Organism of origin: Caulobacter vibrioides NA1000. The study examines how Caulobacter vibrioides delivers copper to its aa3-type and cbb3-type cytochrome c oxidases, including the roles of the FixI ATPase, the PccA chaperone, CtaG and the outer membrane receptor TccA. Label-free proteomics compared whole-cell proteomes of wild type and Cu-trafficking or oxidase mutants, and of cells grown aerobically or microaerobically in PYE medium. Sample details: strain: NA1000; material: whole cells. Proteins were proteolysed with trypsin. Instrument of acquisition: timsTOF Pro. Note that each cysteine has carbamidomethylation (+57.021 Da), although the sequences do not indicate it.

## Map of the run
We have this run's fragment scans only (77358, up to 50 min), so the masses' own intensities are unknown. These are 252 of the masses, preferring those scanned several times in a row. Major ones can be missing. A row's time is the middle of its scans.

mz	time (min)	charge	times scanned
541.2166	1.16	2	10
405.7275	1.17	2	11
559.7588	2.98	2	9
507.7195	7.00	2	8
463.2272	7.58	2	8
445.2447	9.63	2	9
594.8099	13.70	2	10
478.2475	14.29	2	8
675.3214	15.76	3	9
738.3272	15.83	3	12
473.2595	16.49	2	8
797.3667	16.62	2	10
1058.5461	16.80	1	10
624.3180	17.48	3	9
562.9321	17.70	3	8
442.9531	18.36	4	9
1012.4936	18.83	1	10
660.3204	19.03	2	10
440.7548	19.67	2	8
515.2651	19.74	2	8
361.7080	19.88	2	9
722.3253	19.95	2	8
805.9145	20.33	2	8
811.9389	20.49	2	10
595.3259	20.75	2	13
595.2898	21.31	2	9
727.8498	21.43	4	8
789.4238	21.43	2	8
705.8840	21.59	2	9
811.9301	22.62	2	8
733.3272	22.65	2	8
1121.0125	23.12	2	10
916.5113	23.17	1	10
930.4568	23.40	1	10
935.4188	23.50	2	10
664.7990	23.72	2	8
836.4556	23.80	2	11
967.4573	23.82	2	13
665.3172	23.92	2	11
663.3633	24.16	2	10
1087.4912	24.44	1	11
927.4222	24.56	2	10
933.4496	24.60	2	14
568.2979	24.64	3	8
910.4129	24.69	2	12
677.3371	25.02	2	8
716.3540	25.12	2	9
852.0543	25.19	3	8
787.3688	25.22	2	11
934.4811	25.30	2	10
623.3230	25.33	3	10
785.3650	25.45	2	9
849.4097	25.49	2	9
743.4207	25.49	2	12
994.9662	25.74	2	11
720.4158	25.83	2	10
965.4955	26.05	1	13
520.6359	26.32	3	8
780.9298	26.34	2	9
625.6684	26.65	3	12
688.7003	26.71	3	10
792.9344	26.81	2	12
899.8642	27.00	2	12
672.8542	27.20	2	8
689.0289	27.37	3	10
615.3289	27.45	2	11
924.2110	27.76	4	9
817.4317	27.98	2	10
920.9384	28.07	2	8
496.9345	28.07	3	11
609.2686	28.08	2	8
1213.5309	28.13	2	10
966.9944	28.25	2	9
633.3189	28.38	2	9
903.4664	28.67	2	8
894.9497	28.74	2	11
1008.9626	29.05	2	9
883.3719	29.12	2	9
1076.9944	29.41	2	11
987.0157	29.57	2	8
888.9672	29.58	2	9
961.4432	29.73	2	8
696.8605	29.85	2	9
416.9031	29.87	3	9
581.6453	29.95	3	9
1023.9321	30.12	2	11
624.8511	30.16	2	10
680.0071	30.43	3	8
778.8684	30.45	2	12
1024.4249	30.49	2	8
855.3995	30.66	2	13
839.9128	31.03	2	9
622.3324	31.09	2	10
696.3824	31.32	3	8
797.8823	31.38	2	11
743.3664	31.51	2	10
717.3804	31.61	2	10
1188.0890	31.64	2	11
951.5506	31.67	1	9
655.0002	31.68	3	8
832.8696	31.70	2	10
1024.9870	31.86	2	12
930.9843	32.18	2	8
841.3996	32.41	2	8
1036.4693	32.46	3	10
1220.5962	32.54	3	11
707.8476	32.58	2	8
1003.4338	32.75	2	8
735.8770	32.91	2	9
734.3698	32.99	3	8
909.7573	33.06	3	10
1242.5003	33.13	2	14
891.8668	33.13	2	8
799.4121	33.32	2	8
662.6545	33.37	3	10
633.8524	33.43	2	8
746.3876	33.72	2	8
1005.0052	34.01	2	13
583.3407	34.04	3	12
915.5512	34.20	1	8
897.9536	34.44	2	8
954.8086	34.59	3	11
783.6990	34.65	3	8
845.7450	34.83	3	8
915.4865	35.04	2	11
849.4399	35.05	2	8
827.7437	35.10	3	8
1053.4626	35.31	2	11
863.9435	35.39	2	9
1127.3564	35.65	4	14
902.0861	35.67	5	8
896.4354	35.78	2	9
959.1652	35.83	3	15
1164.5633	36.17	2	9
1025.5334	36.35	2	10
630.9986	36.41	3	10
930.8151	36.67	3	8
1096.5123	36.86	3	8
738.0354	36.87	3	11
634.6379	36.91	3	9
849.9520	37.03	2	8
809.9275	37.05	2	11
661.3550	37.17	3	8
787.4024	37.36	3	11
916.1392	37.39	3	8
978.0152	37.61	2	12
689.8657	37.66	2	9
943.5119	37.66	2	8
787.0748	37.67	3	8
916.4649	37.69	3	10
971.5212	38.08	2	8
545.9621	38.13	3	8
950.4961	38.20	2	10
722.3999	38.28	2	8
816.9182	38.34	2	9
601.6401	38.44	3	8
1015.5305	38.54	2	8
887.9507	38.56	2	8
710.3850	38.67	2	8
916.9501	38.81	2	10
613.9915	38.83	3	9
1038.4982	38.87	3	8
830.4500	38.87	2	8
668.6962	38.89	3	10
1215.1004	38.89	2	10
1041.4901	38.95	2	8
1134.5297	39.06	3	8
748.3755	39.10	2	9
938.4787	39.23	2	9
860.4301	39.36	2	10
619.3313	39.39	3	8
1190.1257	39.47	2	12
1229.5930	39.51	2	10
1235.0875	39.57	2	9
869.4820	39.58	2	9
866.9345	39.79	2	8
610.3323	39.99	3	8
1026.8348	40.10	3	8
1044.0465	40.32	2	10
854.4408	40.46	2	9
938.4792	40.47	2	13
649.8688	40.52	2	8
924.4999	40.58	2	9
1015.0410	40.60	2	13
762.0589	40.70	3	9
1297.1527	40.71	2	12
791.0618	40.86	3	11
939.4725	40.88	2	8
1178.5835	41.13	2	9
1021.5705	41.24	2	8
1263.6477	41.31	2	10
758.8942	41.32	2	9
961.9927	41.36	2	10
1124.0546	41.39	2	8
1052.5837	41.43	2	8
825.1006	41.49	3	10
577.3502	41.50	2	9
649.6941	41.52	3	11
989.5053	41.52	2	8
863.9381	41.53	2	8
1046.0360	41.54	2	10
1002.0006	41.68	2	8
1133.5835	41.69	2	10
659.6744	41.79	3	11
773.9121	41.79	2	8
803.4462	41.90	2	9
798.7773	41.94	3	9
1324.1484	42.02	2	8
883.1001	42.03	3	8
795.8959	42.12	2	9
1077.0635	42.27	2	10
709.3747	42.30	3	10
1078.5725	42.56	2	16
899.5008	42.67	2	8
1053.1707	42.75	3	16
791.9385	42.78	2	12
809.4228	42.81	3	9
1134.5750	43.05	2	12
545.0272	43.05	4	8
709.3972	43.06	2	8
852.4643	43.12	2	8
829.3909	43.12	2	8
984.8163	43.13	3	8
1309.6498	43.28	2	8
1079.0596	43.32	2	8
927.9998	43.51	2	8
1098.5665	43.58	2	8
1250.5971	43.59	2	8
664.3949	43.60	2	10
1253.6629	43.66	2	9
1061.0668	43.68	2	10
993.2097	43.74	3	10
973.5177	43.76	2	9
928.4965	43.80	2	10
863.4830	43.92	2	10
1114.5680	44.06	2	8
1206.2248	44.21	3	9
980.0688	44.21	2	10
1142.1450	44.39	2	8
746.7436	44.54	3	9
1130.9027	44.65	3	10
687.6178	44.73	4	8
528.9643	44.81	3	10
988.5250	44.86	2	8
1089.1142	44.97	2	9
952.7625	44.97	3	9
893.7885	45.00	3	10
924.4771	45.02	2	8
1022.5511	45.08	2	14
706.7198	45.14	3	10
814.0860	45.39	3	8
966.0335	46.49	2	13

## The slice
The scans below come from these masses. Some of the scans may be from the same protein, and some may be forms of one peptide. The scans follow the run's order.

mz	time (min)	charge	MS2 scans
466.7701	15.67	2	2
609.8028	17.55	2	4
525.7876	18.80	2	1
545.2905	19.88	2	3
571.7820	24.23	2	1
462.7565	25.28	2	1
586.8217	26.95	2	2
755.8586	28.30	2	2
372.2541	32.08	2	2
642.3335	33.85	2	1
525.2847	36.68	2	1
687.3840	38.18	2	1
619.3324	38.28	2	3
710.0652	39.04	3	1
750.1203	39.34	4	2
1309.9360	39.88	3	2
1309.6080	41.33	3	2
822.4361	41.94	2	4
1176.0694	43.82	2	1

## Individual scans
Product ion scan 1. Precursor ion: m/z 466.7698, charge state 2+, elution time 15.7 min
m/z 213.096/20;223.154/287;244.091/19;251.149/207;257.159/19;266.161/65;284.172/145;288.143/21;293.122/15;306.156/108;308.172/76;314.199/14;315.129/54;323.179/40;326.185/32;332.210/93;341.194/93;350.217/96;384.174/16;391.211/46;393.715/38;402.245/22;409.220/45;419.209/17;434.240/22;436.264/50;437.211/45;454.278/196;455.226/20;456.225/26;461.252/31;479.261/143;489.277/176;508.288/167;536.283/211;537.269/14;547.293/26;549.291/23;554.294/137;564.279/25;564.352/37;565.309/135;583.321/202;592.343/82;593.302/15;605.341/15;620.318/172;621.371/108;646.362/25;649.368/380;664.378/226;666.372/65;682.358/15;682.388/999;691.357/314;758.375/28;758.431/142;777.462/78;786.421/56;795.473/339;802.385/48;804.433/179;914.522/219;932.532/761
Matches:
1. HIVELGHK 99%
From: LacI-family transcriptional regulator (CCNA_01556, A0A0H3C7Q7)
Fragment ions: 682.39 is y6, 932.53 is prec, 649.37 is b6, 795.47 is y7, 223.15 is a2, 664.38 is y6-H2O, 251.15 is b2, 583.32 is y5, 454.28 is y4, 284.17 is y2, 479.26 is b4, 758.43 is a7, 565.31 is y5-H2O, 621.37 is a6, 350.22 is b3, 332.21 is b3-H2O, 341.19 is y3, 592.34 is b5, 777.46 is y7-H2O, 308.17 is int. LGH, 266.16 is y2-H2O, 786.42 is b7, 436.26 is y4-H2O, 437.21 is int. ELGH, 393.72 is b7++, 564.35 is a5, 461.25 is b4-H2O
Another precursor seems to contribute: DQAMSQVR (2+), giving 244.09 is b2, 315.13 is b3, 402.25 is y3, 489.28 is y4, 620.32 is y5, 691.36 is y6

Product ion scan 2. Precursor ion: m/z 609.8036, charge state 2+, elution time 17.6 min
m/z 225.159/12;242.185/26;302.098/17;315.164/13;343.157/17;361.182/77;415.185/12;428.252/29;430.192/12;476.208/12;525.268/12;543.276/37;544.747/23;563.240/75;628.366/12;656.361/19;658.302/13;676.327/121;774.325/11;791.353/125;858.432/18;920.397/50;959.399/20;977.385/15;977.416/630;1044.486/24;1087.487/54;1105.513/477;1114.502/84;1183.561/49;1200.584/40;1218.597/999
Matches:
1. LKGEDLSDADR 99%
From: RNA polymerase sigma factor RpoD (rpoD, P52324)
Fragment ions: 1218.60 is prec, 977.42 is y9, 1105.51 is y10, 791.35 is y7, 676.33 is y6, 361.18 is y3, 563.24 is y5, 920.40 is y8, 543.28 is b5, 428.25 is b4, 242.19 is b2, 1044.49 is b10, 544.75 is y10-NH3++, 959.40 is y9-H2O, 656.36 is b6, 302.10 is int. GED, 315.16 is int. KGE, 430.19 is int. KGED, 525.27 is b5-H2O, 415.19 is int. GEDL, 225.16 is b2-NH3, 476.21 is y4, 628.37 is a6, 774.33 is y7-NH3

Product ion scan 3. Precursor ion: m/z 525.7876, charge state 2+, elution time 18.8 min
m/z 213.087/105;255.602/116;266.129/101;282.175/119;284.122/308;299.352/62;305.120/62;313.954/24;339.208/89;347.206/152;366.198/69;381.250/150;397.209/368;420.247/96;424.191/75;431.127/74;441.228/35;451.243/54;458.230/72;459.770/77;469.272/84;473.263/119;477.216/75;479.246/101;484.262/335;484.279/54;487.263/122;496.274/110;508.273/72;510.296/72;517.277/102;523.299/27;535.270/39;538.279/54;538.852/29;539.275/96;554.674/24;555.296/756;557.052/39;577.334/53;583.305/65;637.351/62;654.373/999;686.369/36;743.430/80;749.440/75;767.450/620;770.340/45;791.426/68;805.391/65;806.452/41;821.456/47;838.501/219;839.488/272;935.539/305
Matches:
1. DPALVAHTAR 99%
From: Conserved hypothetical membrane protein (CCNA_02992, A0A0H3CB56)
Fragment ions: 654.37 is y6, 555.30 is y5, 767.45 is y7, 397.21 is b4, 484.26 is y4, 284.12 is b3, 935.54 is y9, 838.50 is y8, 347.21 is y3, 381.25 is int. PALV, 496.27 is b5, 213.09 is b2, 517.28 is prec-NH3++, 459.77 is y9-NH3++, 749.44 is y7-H2O, 637.35 is y6-NH3, 538.28 is y5-NH3, 821.46 is y8-NH3, 686.37 is b7-H2O

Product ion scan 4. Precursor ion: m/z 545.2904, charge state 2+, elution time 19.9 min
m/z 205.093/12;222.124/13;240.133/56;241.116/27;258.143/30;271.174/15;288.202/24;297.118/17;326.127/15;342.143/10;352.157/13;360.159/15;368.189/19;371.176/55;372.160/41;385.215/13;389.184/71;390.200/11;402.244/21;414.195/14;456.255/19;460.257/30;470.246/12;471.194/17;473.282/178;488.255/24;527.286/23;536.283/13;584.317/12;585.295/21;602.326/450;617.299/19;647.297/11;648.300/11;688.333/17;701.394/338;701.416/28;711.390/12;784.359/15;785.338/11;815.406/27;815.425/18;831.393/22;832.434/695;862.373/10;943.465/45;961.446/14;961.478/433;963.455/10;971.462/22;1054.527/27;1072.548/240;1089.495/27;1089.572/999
Matches:
1. KEMVEANLR 99%
From: RNA polymerase sigma factor RpoD (rpoD, P52324)
Fragment ions: 1089.57 is prec, 832.43 is y7, 602.33 is y5, 961.48 is y8, 701.39 is y6, 473.28 is y4, 389.18 is b3, 240.13 is b2-H2O, 371.18 is b3-H2O, 943.47 is y8-H2O, 372.16 is b3-NH3, 258.14 is b2, 460.26 is a4, 815.41 is y7-NH3, 241.12 is b2-NH3, 288.20 is y2, 488.26 is b4, 585.30 is y5-NH3, 402.24 is y3, 617.30 is b5, 456.26 is y4-NH3, 688.33 is b6, 360.16 is int. EMV, 784.36 is b7-H2O, 271.17 is y2-NH3, 414.20 is int. VEAN, 536.28 is prec-H2O++, 385.22 is y3-NH3, 470.25 is b4-H2O, 584.32 is y5-H2O, 785.34 is b7-NH3

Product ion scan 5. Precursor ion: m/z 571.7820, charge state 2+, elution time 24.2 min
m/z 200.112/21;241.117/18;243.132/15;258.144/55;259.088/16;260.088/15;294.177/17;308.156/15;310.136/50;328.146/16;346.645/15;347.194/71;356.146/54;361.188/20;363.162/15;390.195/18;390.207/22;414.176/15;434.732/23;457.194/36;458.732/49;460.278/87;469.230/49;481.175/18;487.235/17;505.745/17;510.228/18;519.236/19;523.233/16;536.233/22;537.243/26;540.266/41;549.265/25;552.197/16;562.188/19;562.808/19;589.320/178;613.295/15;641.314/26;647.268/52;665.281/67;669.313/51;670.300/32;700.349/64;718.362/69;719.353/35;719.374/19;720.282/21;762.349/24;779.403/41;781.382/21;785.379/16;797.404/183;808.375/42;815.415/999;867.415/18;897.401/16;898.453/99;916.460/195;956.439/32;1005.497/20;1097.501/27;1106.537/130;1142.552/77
Matches:
1. EPTPEELAEK 99%
From: RNA polymerase sigma factor RpoD (rpoD, P52324)
Fragment ions: 815.42 is y7, 916.46 is y8, 797.40 is y7-H2O, 589.32 is y5, 898.45 is y8-H2O, 460.28 is y4, 1142.55 is prec, 347.19 is y3, 718.36 is y6, 665.28 is b6-H2O, 700.35 is y6-H2O, 258.14 is y2-H2O, 356.15 is int. PEE, 669.31 is int. PEELAE, 310.14 is b3-H2O, 469.23 is int. PEEL, 458.73 is y8++, 540.27 is int. PEELA, 457.19 is int. TPEE, 536.23 is b5-H2O, 867.42 is b8, 328.15 is b3, 243.13 is int. EL

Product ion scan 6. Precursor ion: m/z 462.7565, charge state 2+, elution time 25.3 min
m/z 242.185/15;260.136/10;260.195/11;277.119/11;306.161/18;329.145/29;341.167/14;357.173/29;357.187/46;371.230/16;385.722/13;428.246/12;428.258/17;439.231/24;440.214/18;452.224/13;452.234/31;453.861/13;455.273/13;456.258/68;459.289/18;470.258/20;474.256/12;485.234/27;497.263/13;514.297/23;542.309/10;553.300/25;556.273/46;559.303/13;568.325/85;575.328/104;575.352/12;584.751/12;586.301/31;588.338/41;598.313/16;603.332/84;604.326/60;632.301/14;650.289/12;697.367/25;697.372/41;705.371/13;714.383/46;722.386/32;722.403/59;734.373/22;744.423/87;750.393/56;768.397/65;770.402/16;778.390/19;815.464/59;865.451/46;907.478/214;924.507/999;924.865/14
Matches:
1. RAEVFFR 99%
From: Sulfotransferase family protein (CCNA_01156, A0A0H3C5R1)
Fragment ions: 924.51 is prec, 575.33 is a5, 568.33 is y4, 603.33 is b5, 456.26 is b4, 768.40 is y6, 722.40 is a6, 750.39 is b6, 357.19 is b3, 586.30 is b5-NH3, 452.23 is y3-NH3, 697.37 is y5, 439.23 is b4-NH3

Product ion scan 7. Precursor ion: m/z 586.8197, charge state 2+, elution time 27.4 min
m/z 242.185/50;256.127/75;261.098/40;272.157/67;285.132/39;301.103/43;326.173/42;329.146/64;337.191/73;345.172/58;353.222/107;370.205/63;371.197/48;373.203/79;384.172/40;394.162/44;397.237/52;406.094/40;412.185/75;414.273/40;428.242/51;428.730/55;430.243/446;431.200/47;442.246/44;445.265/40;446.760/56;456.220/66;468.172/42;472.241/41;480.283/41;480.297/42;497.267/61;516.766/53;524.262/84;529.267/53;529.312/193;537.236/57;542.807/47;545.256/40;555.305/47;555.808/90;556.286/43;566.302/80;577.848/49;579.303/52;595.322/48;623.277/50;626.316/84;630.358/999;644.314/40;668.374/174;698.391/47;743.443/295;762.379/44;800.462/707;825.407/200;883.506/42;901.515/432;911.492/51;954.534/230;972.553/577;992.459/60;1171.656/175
Matches:
1. AEATGLTVPGTR 99%
From: Molybdate-binding protein (CCNA_00331, A0A0H3C4A9)
Fragment ions: 630.36 is y6, 800.46 is y8, 972.55 is y10, 430.24 is y4, 901.52 is y9, 743.44 is y7, 954.53 is y10-H2O, 529.31 is y5, 626.32 is b7-H2O, 412.19 is b5-H2O, 883.51 is y9-H2O

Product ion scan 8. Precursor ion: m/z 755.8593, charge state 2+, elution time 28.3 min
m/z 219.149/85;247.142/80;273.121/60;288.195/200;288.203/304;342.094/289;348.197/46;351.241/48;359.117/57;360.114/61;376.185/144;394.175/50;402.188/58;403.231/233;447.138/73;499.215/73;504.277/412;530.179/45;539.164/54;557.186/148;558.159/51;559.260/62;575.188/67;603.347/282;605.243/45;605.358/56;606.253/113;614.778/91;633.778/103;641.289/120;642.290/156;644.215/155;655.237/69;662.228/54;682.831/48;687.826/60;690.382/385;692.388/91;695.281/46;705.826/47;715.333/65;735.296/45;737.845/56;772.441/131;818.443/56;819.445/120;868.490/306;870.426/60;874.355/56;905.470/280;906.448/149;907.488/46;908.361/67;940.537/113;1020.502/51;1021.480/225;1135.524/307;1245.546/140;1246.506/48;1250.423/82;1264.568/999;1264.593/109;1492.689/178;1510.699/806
Matches:
1. FVEN[Deamidated]DSQSVTDIR 80%
2. FVENDSQ[Deamidated]SVTDIR 10%
The fragments leave the site open.
From: RNA polymerase sigma factor RpoD (rpoD, P52324)
Fragment ions for the first candidate: 1264.57 is y11, 1510.70 is prec, 504.28 is y4, 690.38 is y6, 1135.52 is y10, 288.20 is y2, 603.35 is y5, 905.47 is y8, 403.23 is y3, 376.19 is b3, 219.15 is a2, 247.14 is b2, 447.14 is int. EN[Deamidated]DS, 908.36 is b8, 559.26 is y10-H2O++, 818.44 is y7, 1020.50 is y9, 348.20 is a3

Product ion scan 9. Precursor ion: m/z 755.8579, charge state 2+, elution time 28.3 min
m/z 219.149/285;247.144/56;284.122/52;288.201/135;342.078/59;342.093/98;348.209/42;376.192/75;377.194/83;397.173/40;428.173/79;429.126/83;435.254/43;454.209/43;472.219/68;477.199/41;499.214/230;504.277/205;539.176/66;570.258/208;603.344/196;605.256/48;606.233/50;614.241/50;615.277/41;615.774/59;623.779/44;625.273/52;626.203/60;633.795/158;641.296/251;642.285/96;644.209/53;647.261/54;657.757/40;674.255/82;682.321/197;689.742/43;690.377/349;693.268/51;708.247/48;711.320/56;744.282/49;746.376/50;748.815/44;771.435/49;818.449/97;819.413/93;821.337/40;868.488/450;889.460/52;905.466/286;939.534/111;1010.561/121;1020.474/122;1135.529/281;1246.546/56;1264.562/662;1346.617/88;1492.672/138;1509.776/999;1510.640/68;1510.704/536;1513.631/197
Matches:
1. FVEN[Deamidated]DSQSVTDIR 95%
From: RNA polymerase sigma factor RpoD (rpoD, P52324)
Fragment ions: 1264.56 is y11, 1510.70 is prec, 690.38 is y6, 905.47 is y8, 219.15 is a2, 1135.53 is y10, 504.28 is y4, 682.32 is y12++, 603.34 is y5, 288.20 is y2, 818.45 is y7, 1346.62 is y12-NH3, 376.19 is b3, 1246.55 is y11-H2O, 247.14 is b2, 693.27 is b6, 606.23 is b5, 623.78 is y11-H2O++, 821.34 is b7

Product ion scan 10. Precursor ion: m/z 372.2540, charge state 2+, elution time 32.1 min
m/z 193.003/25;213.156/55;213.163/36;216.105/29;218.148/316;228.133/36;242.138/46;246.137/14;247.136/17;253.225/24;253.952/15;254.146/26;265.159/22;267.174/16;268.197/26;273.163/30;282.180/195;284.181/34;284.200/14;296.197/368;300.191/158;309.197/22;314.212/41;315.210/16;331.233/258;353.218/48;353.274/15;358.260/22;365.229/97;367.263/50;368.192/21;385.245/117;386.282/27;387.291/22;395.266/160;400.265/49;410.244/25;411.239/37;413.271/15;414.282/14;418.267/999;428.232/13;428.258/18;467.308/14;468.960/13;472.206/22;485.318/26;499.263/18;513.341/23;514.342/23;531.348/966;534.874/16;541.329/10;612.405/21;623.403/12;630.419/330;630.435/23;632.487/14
Matches:
1. LVISIAK 99%
From: RNA polymerase sigma factor RpoD (rpoD, P52324)
Fragment ions: 418.27 is y4, 531.35 is y5, 630.42 is y6, 218.15 is y2, 331.23 is y3, 282.18 is int. VIS-H2O, 395.27 is b4-H2O, 300.19 is int. VIS, 385.25 is int. ISIA, 314.21 is y3-NH3, 213.16 is b2, 513.34 is y5-H2O, 612.41 is y6-H2O, 413.27 is b4

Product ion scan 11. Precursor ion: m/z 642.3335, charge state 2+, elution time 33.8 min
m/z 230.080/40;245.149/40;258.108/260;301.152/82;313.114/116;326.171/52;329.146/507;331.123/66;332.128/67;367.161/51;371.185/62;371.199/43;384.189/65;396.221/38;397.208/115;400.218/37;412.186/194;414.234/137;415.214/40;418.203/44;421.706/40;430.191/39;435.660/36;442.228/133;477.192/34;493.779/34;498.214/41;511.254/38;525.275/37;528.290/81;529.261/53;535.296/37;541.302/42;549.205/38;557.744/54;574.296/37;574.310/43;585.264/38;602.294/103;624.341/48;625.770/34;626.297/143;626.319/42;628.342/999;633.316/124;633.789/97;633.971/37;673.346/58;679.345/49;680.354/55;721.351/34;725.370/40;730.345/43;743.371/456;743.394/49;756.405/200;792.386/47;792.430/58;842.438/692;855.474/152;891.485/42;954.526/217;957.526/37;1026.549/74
Matches:
1. AGEAIVDPLQDR 99%
From: D-mannonate oxidoreductase (CCNA_01554, A0A0H3C9R1)
Fragment ions: 628.34 is y5, 842.44 is y7, 329.15 is b4, 743.37 is y6, 258.11 is b3, 414.23 is a5, 442.23 is b5, 633.32 is prec-H2O++, 301.15 is a4, 1026.55 is y9, 326.17 is int. DPL, 418.20 is y3, 541.30 is b6, 725.37 is y6-H2O

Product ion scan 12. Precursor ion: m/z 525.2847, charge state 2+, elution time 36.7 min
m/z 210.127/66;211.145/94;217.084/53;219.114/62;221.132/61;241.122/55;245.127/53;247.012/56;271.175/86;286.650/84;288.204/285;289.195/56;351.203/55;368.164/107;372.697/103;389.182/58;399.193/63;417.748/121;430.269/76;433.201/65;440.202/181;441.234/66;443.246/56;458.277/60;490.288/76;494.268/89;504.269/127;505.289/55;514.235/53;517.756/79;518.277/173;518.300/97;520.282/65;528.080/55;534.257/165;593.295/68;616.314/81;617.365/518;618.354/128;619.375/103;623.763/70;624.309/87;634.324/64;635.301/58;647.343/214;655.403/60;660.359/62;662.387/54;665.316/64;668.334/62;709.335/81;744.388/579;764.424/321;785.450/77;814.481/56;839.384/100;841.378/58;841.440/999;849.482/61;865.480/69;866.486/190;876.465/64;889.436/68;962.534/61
Matches:
1. SPTFLTDIR 99%
From: LacI-family transcriptional regulator (CCNA_01556, A0A0H3C7Q7)
Fragment ions: 617.37 is y5, 764.42 is y6, 288.20 is y2, 647.34 is b6, 271.18 is y2-NH3, 865.48 is y7, 962.53 is y8

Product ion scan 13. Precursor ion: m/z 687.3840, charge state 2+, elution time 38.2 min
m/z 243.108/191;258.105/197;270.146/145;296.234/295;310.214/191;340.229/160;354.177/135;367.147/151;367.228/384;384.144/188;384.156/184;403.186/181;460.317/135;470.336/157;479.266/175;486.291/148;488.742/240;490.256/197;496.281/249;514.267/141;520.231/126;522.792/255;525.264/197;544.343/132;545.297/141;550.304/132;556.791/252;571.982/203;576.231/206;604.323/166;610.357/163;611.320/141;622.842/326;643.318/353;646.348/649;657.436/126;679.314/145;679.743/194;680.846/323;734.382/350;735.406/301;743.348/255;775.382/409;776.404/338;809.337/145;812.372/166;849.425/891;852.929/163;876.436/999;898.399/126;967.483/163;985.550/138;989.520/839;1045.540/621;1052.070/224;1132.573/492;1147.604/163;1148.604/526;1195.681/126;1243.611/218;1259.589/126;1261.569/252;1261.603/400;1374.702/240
Matches:
1. ILGTLTETLEAGR 99%
From: D-mannonate oxidoreductase (CCNA_01554, A0A0H3C9R1)
Fragment ions: 876.44 is y8, 989.52 is y9, 646.35 is y6, 775.38 is y7, 367.23 is b4-H2O, 258.11 is int. EAG, 1147.60 is y11, 545.30 is y5

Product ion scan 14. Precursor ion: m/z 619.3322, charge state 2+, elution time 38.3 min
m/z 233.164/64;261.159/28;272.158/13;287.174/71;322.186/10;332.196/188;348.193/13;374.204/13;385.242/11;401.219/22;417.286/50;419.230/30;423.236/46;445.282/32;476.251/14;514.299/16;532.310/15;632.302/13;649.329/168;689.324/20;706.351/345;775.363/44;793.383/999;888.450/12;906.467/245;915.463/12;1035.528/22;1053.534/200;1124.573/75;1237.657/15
Matches:
1. IAFISGPETFR 99%
From: LacI-family transcriptional regulator (CCNA_01556, A0A0H3C7Q7)
Fragment ions: 793.38 is y7, 706.35 is y6, 906.47 is y8, 1053.53 is y9, 332.20 is b3, 649.33 is y5, 1124.57 is y10, 233.16 is int. FI-CO, 417.29 is a4, 423.24 is y3, 445.28 is b4, 419.23 is int. AFIS, 261.16 is int. FI, 1035.53 is y9-H2O, 689.32 is y6-NH3, 514.30 is b5-H2O, 532.31 is b5, 1237.66 is prec, 632.30 is y5-NH3, 348.19 is int. FIS, 888.45 is y8-H2O, 322.19 is y2

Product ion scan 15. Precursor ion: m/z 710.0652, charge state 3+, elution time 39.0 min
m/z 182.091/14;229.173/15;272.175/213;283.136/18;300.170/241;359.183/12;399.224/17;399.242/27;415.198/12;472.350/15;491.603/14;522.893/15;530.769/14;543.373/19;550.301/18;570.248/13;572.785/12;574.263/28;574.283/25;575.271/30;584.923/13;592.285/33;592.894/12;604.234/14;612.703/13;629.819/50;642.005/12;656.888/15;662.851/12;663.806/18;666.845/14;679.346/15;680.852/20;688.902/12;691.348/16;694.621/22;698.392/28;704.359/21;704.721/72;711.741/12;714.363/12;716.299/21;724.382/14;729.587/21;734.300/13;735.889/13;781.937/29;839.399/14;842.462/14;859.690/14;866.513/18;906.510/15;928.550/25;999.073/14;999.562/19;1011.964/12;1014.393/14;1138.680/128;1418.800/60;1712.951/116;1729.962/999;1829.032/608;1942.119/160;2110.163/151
Matches:
1. WIVPAANHTPIEQQAVLLK 90%
From: Molybdate-binding protein (CCNA_00331, A0A0H3C4A9)
Fragment ions: 1729.96 is y16, 1829.03 is y17, 300.17 is b2, 272.18 is a2, 1942.12 is y18, 1138.68 is y10, 1712.95 is y16-NH3, 592.29 is int. PAANHT, 399.24 is b3, 928.55 is y8, 906.51 is y17-NH3++, 472.35 is y4, 688.90 is y12++

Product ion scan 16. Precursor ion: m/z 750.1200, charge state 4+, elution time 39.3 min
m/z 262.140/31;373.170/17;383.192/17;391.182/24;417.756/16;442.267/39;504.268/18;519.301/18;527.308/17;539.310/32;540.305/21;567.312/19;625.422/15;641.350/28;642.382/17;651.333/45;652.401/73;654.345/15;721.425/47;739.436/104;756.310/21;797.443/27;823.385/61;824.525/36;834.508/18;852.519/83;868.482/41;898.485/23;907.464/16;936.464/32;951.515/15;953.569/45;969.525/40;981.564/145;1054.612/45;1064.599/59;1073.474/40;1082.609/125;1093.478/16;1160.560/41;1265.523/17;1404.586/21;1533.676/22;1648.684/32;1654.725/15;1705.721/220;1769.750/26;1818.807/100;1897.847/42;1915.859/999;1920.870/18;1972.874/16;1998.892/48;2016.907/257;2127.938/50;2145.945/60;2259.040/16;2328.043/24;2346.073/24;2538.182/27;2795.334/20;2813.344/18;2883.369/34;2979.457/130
Matches:
1. IAKEPISLETPIGDEEDSHLGDFIEDK 99%
From: RNA polymerase sigma factor RpoD (rpoD, P52324)
Fragment ions: 1915.86 is y17, 2016.91 is y18, 1705.72 is y15, 981.56 is b9, 1082.61 is b10, 739.44 is b7, 1818.81 is y16, 852.52 is b8, 652.40 is b6, 823.39 is y7, 2145.95 is y19, 1064.60 is b10-H2O, 2127.94 is y19-H2O, 1998.89 is y18-H2O, 721.43 is b7-H2O, 953.57 is a9, 1054.61 is a10, 651.33 is y5, 1897.85 is y17-H2O, 1160.56 is y10, 1073.47 is y19++, 442.27 is b4, 824.53 is a8, 1648.68 is y14, 936.46 is y8, 262.14 is y2, 641.35 is int. PISLET, 2538.18 is y23-H2O, 2346.07 is y21, 2328.04 is y21-H2O, 391.18 is y3, 1533.68 is y13, 540.31 is int. PISLE, 2795.33 is y25-H2O, 2813.34 is y25, 834.51 is b8-H2O, 504.27 is y4, 383.19 is int. PIGD, 373.17 is y3-H2O, 2259.04 is y20, 417.76 is b8-H2O++

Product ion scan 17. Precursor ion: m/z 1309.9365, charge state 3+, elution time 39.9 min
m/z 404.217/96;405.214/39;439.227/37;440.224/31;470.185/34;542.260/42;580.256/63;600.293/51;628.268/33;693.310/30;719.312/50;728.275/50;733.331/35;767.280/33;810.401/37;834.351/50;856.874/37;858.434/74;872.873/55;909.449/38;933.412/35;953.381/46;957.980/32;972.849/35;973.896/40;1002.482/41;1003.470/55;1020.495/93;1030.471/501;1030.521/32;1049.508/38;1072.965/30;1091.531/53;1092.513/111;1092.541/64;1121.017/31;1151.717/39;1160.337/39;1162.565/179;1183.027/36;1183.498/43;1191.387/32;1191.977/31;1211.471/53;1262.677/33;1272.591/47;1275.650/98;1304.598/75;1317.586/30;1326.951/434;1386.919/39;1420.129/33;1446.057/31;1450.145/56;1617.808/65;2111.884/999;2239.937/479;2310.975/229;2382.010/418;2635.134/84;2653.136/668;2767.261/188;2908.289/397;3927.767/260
Matches:
1. EVIDLEGTYAAIN[Deamidated]GVAAQPAAEDDEGPAEPVDDEAGEAK 80%
From: RNA polymerase sigma factor RpoD (rpoD, P52324), if the peptide is right
Fragment ions: 2111.88 is y21, 2653.14 is y27, 1030.47 is y10, 2239.94 is y22, 2382.01 is y24, 2908.29 is y30, 3927.77 is prec, 2310.98 is y23, 1162.57 is b11, 1275.65 is b12, 404.22 is y4, 1020.50 is b9, 2635.13 is y27-H2O, 1617.81 is b16, 1092.54 is b10 isotope, 580.26 is y11++, 1091.53 is b10, 719.31 is y7, 834.35 is y8, 1002.48 is b9-H2O, 439.23 is b4-H2O, 933.41 is y9

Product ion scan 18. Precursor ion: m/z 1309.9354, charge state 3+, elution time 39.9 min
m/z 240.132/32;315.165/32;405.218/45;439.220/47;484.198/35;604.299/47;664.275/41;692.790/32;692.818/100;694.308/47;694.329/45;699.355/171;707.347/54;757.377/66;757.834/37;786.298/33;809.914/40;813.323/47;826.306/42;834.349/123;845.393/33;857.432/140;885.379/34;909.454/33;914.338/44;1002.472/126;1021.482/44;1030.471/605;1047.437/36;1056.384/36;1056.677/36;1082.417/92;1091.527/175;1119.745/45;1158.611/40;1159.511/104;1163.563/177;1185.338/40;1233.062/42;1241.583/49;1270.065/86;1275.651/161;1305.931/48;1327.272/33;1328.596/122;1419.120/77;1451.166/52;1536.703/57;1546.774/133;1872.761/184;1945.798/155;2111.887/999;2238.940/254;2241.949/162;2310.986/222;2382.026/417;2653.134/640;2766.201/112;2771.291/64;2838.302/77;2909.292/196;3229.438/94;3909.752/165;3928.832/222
Matches:
1. EVIDLEGTYAAIN[Deamidated]GVAAQPAAEDDEGPAEPVDDEAGEAK 80%
From: RNA polymerase sigma factor RpoD (rpoD, P52324), if the peptide is right
Fragment ions: 2111.89 is y21, 2653.13 is y27, 1030.47 is y10, 2382.03 is y24, 2310.99 is y23, 1872.76 is y18, 1091.53 is b10, 699.36 is b6, 1275.65 is b12, 857.43 is b8, 1546.77 is b15, 1002.47 is b9-H2O, 834.35 is y8, 2766.20 is y28, 1159.51 is y11, 692.82 is y14++, 3229.44 is y33, 1419.12 is y29++, 439.22 is b4-H2O, 604.30 is y6, 1047.44 is y21-H2O++

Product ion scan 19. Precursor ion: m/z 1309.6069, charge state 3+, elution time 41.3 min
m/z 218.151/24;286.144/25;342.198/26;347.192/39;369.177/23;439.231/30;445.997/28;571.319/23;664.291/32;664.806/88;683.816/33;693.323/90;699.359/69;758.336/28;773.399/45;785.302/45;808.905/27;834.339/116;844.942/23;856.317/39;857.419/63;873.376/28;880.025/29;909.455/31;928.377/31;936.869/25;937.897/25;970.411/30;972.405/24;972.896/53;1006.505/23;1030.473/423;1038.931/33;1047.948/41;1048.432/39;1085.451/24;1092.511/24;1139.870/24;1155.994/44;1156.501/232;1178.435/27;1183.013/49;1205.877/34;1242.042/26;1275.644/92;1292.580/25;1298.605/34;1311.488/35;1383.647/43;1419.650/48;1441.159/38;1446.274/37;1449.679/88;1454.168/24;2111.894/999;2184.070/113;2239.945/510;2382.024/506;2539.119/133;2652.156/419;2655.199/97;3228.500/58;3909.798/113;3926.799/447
Matches:
1. EVIDLEGTYAAINGVAAQPAAEDDEGPAEPVDDEAGEAK 85%
From: RNA polymerase sigma factor RpoD (rpoD, P52324)
Fragment ions: 2111.89 is y21, 2239.95 is y22, 2382.02 is y24, 3926.80 is prec, 1030.47 is y10, 2652.16 is y27, 834.34 is y8, 2184.07 is b22, 1275.64 is b12, 699.36 is b6, 857.42 is b8, 3228.50 is y33, 1183.01 is y24-NH3++, 1155.99 is y23++, 1047.95 is y21-NH3++, 347.19 is y3, 683.82 is y14-H2O++, 664.29 is y13++, 928.38 is y18-NH3++, 342.20 is b3, 936.87 is y18++, 218.15 is y2, 972.41 is y19++, 1454.17 is y30++, 369.18 is int. PAAE

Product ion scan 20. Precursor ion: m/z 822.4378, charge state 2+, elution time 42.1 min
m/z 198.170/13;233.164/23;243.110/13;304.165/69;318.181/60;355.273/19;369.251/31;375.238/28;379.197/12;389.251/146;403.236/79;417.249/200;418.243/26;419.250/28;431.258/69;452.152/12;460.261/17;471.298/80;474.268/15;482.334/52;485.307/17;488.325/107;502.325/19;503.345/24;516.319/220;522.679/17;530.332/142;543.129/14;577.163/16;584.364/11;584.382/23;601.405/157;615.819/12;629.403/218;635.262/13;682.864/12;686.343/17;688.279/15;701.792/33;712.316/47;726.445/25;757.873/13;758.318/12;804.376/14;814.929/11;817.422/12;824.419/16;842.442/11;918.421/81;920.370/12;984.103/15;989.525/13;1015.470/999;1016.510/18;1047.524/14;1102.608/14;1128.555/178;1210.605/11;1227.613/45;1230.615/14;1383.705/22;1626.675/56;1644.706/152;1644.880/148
Matches:
1. LFGVVLPPSVSEDER 99%
From: LacI-family transcriptional regulator (CCNA_01556, A0A0H3C7Q7)
Fragment ions: 1015.47 is y9, 516.32 is b5, 629.40 is b6, 417.25 is b4, 1128.56 is y10, 601.41 is a6, 488.33 is a5, 918.42 is y8, 403.24 is int. FGVV, 304.17 is y2, 318.18 is b3, 1227.61 is y11, 369.25 is int. GVVL, 726.45 is b7, 233.16 is a2, 1383.71 is y13, 635.26 is y5, 1210.61 is y11-NH3

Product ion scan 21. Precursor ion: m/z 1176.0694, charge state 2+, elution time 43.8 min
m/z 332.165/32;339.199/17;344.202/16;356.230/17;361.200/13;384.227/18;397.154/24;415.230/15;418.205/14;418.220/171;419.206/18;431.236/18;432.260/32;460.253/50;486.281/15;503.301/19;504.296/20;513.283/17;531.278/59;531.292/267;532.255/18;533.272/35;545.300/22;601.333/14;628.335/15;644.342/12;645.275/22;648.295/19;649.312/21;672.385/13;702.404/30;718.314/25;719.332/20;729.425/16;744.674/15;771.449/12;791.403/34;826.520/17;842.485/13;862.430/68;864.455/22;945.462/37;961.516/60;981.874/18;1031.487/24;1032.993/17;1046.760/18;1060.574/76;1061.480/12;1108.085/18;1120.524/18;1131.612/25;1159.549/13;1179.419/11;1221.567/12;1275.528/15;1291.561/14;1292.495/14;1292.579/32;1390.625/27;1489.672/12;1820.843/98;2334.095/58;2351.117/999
Matches:
1. FAAGLAPYAVVACDNLADNGWR 99%
From: D-mannonate oxidoreductase (CCNA_01554, A0A0H3C9R1)
Fragment ions: 2351.12 is prec, 531.29 is b6, 418.22 is y3, 1820.84 is y16, 1060.57 is b11, 862.43 is b9, 961.52 is b10, 460.25 is b5, 945.46 is y8, 791.40 is b8, 432.26 is a5, 1390.63 is y12, 718.31 is y6, 1131.61 is b12, 1031.49 is y19++, 532.26 is y4, 513.28 is b6-H2O, 339.20 is int. GLAP, 628.34 is b7, 601.33 is int. PYAVVA, 1291.56 is y11, 361.20 is y2, 1489.67 is y13

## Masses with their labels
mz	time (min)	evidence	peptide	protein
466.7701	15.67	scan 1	HIVELGHK	LacI-family transcriptional regulator (A0A0H3C7Q7)
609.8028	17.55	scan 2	LKGEDLSDADR	rpoD
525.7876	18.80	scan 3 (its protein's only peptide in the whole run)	DPALVAHTAR	Conserved hypothetical membrane protein (A0A0H3CB56) (rests on one peptide)
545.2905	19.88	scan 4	KEMVEANLR	rpoD
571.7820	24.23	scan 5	EPTPEELAEK	rpoD
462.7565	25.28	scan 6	RAEVFFR	Sulfotransferase family protein (A0A0H3C5R1)
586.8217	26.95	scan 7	AEATGLTVPGTR	Molybdate-binding protein (A0A0H3C4A9)
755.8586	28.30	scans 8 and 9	FVEN[Deamidated]DSQSVTDIR	rpoD
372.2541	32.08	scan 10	LVISIAK	rpoD
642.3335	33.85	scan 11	AGEAIVDPLQDR	D-mannonate oxidoreductase (A0A0H3C9R1)
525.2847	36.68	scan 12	SPTFLTDIR	LacI-family transcriptional regulator (A0A0H3C7Q7)
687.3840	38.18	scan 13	ILGTLTETLEAGR	D-mannonate oxidoreductase (A0A0H3C9R1)
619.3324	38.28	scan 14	IAFISGPETFR	LacI-family transcriptional regulator (A0A0H3C7Q7)
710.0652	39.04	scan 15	WIVPAANHTPIEQQAVLLK	Molybdate-binding protein (A0A0H3C4A9)
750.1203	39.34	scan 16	IAKEPISLETPIGDEEDSHLGDFIEDK	rpoD
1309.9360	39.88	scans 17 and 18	EVIDLEGTYAAIN[Deamidated]GVAAQPAAEDDEGPAEPVDDEAGEAK (uncertain)	rpoD, if the peptide is right
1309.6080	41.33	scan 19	EVIDLEGTYAAINGVAAQPAAEDDEGPAEPVDDEAGEAK	rpoD
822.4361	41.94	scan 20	LFGVVLPPSVSEDER	LacI-family transcriptional regulator (A0A0H3C7Q7)
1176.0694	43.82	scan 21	FAAGLAPYAVVACDNLADNGWR	D-mannonate oxidoreductase (A0A0H3C9R1)

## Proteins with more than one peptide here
- Scans 1, 12, 14 and 20: 4 peptides of LacI-family transcriptional regulator (CCNA_01556, A0A0H3C7Q7). These scans cover residues 124-132, 140-154, 195-202 and 204-214 of its 357 residues.
- Scans 2, 4, 5, 8, 9, 10, 16 and 19: 7 peptides of RNA polymerase sigma factor RpoD (rpoD, P52324). These scans cover residues 177-215, 272-282, 368-380, 416-431, 516-525 and 539-565 of its 652 residues. Scans 17 and 18 may belong here too.
- Scans 7 and 15: 2 peptides of Molybdate-binding protein (CCNA_00331, A0A0H3C4A9). These scans cover residues 90-101 and 202-220 of its 252 residues.
- Scans 11, 13 and 21: 3 peptides of D-mannonate oxidoreductase (CCNA_01554, A0A0H3C9R1). These scans cover residues 180-201, 389-401 and 423-434 of its 482 residues.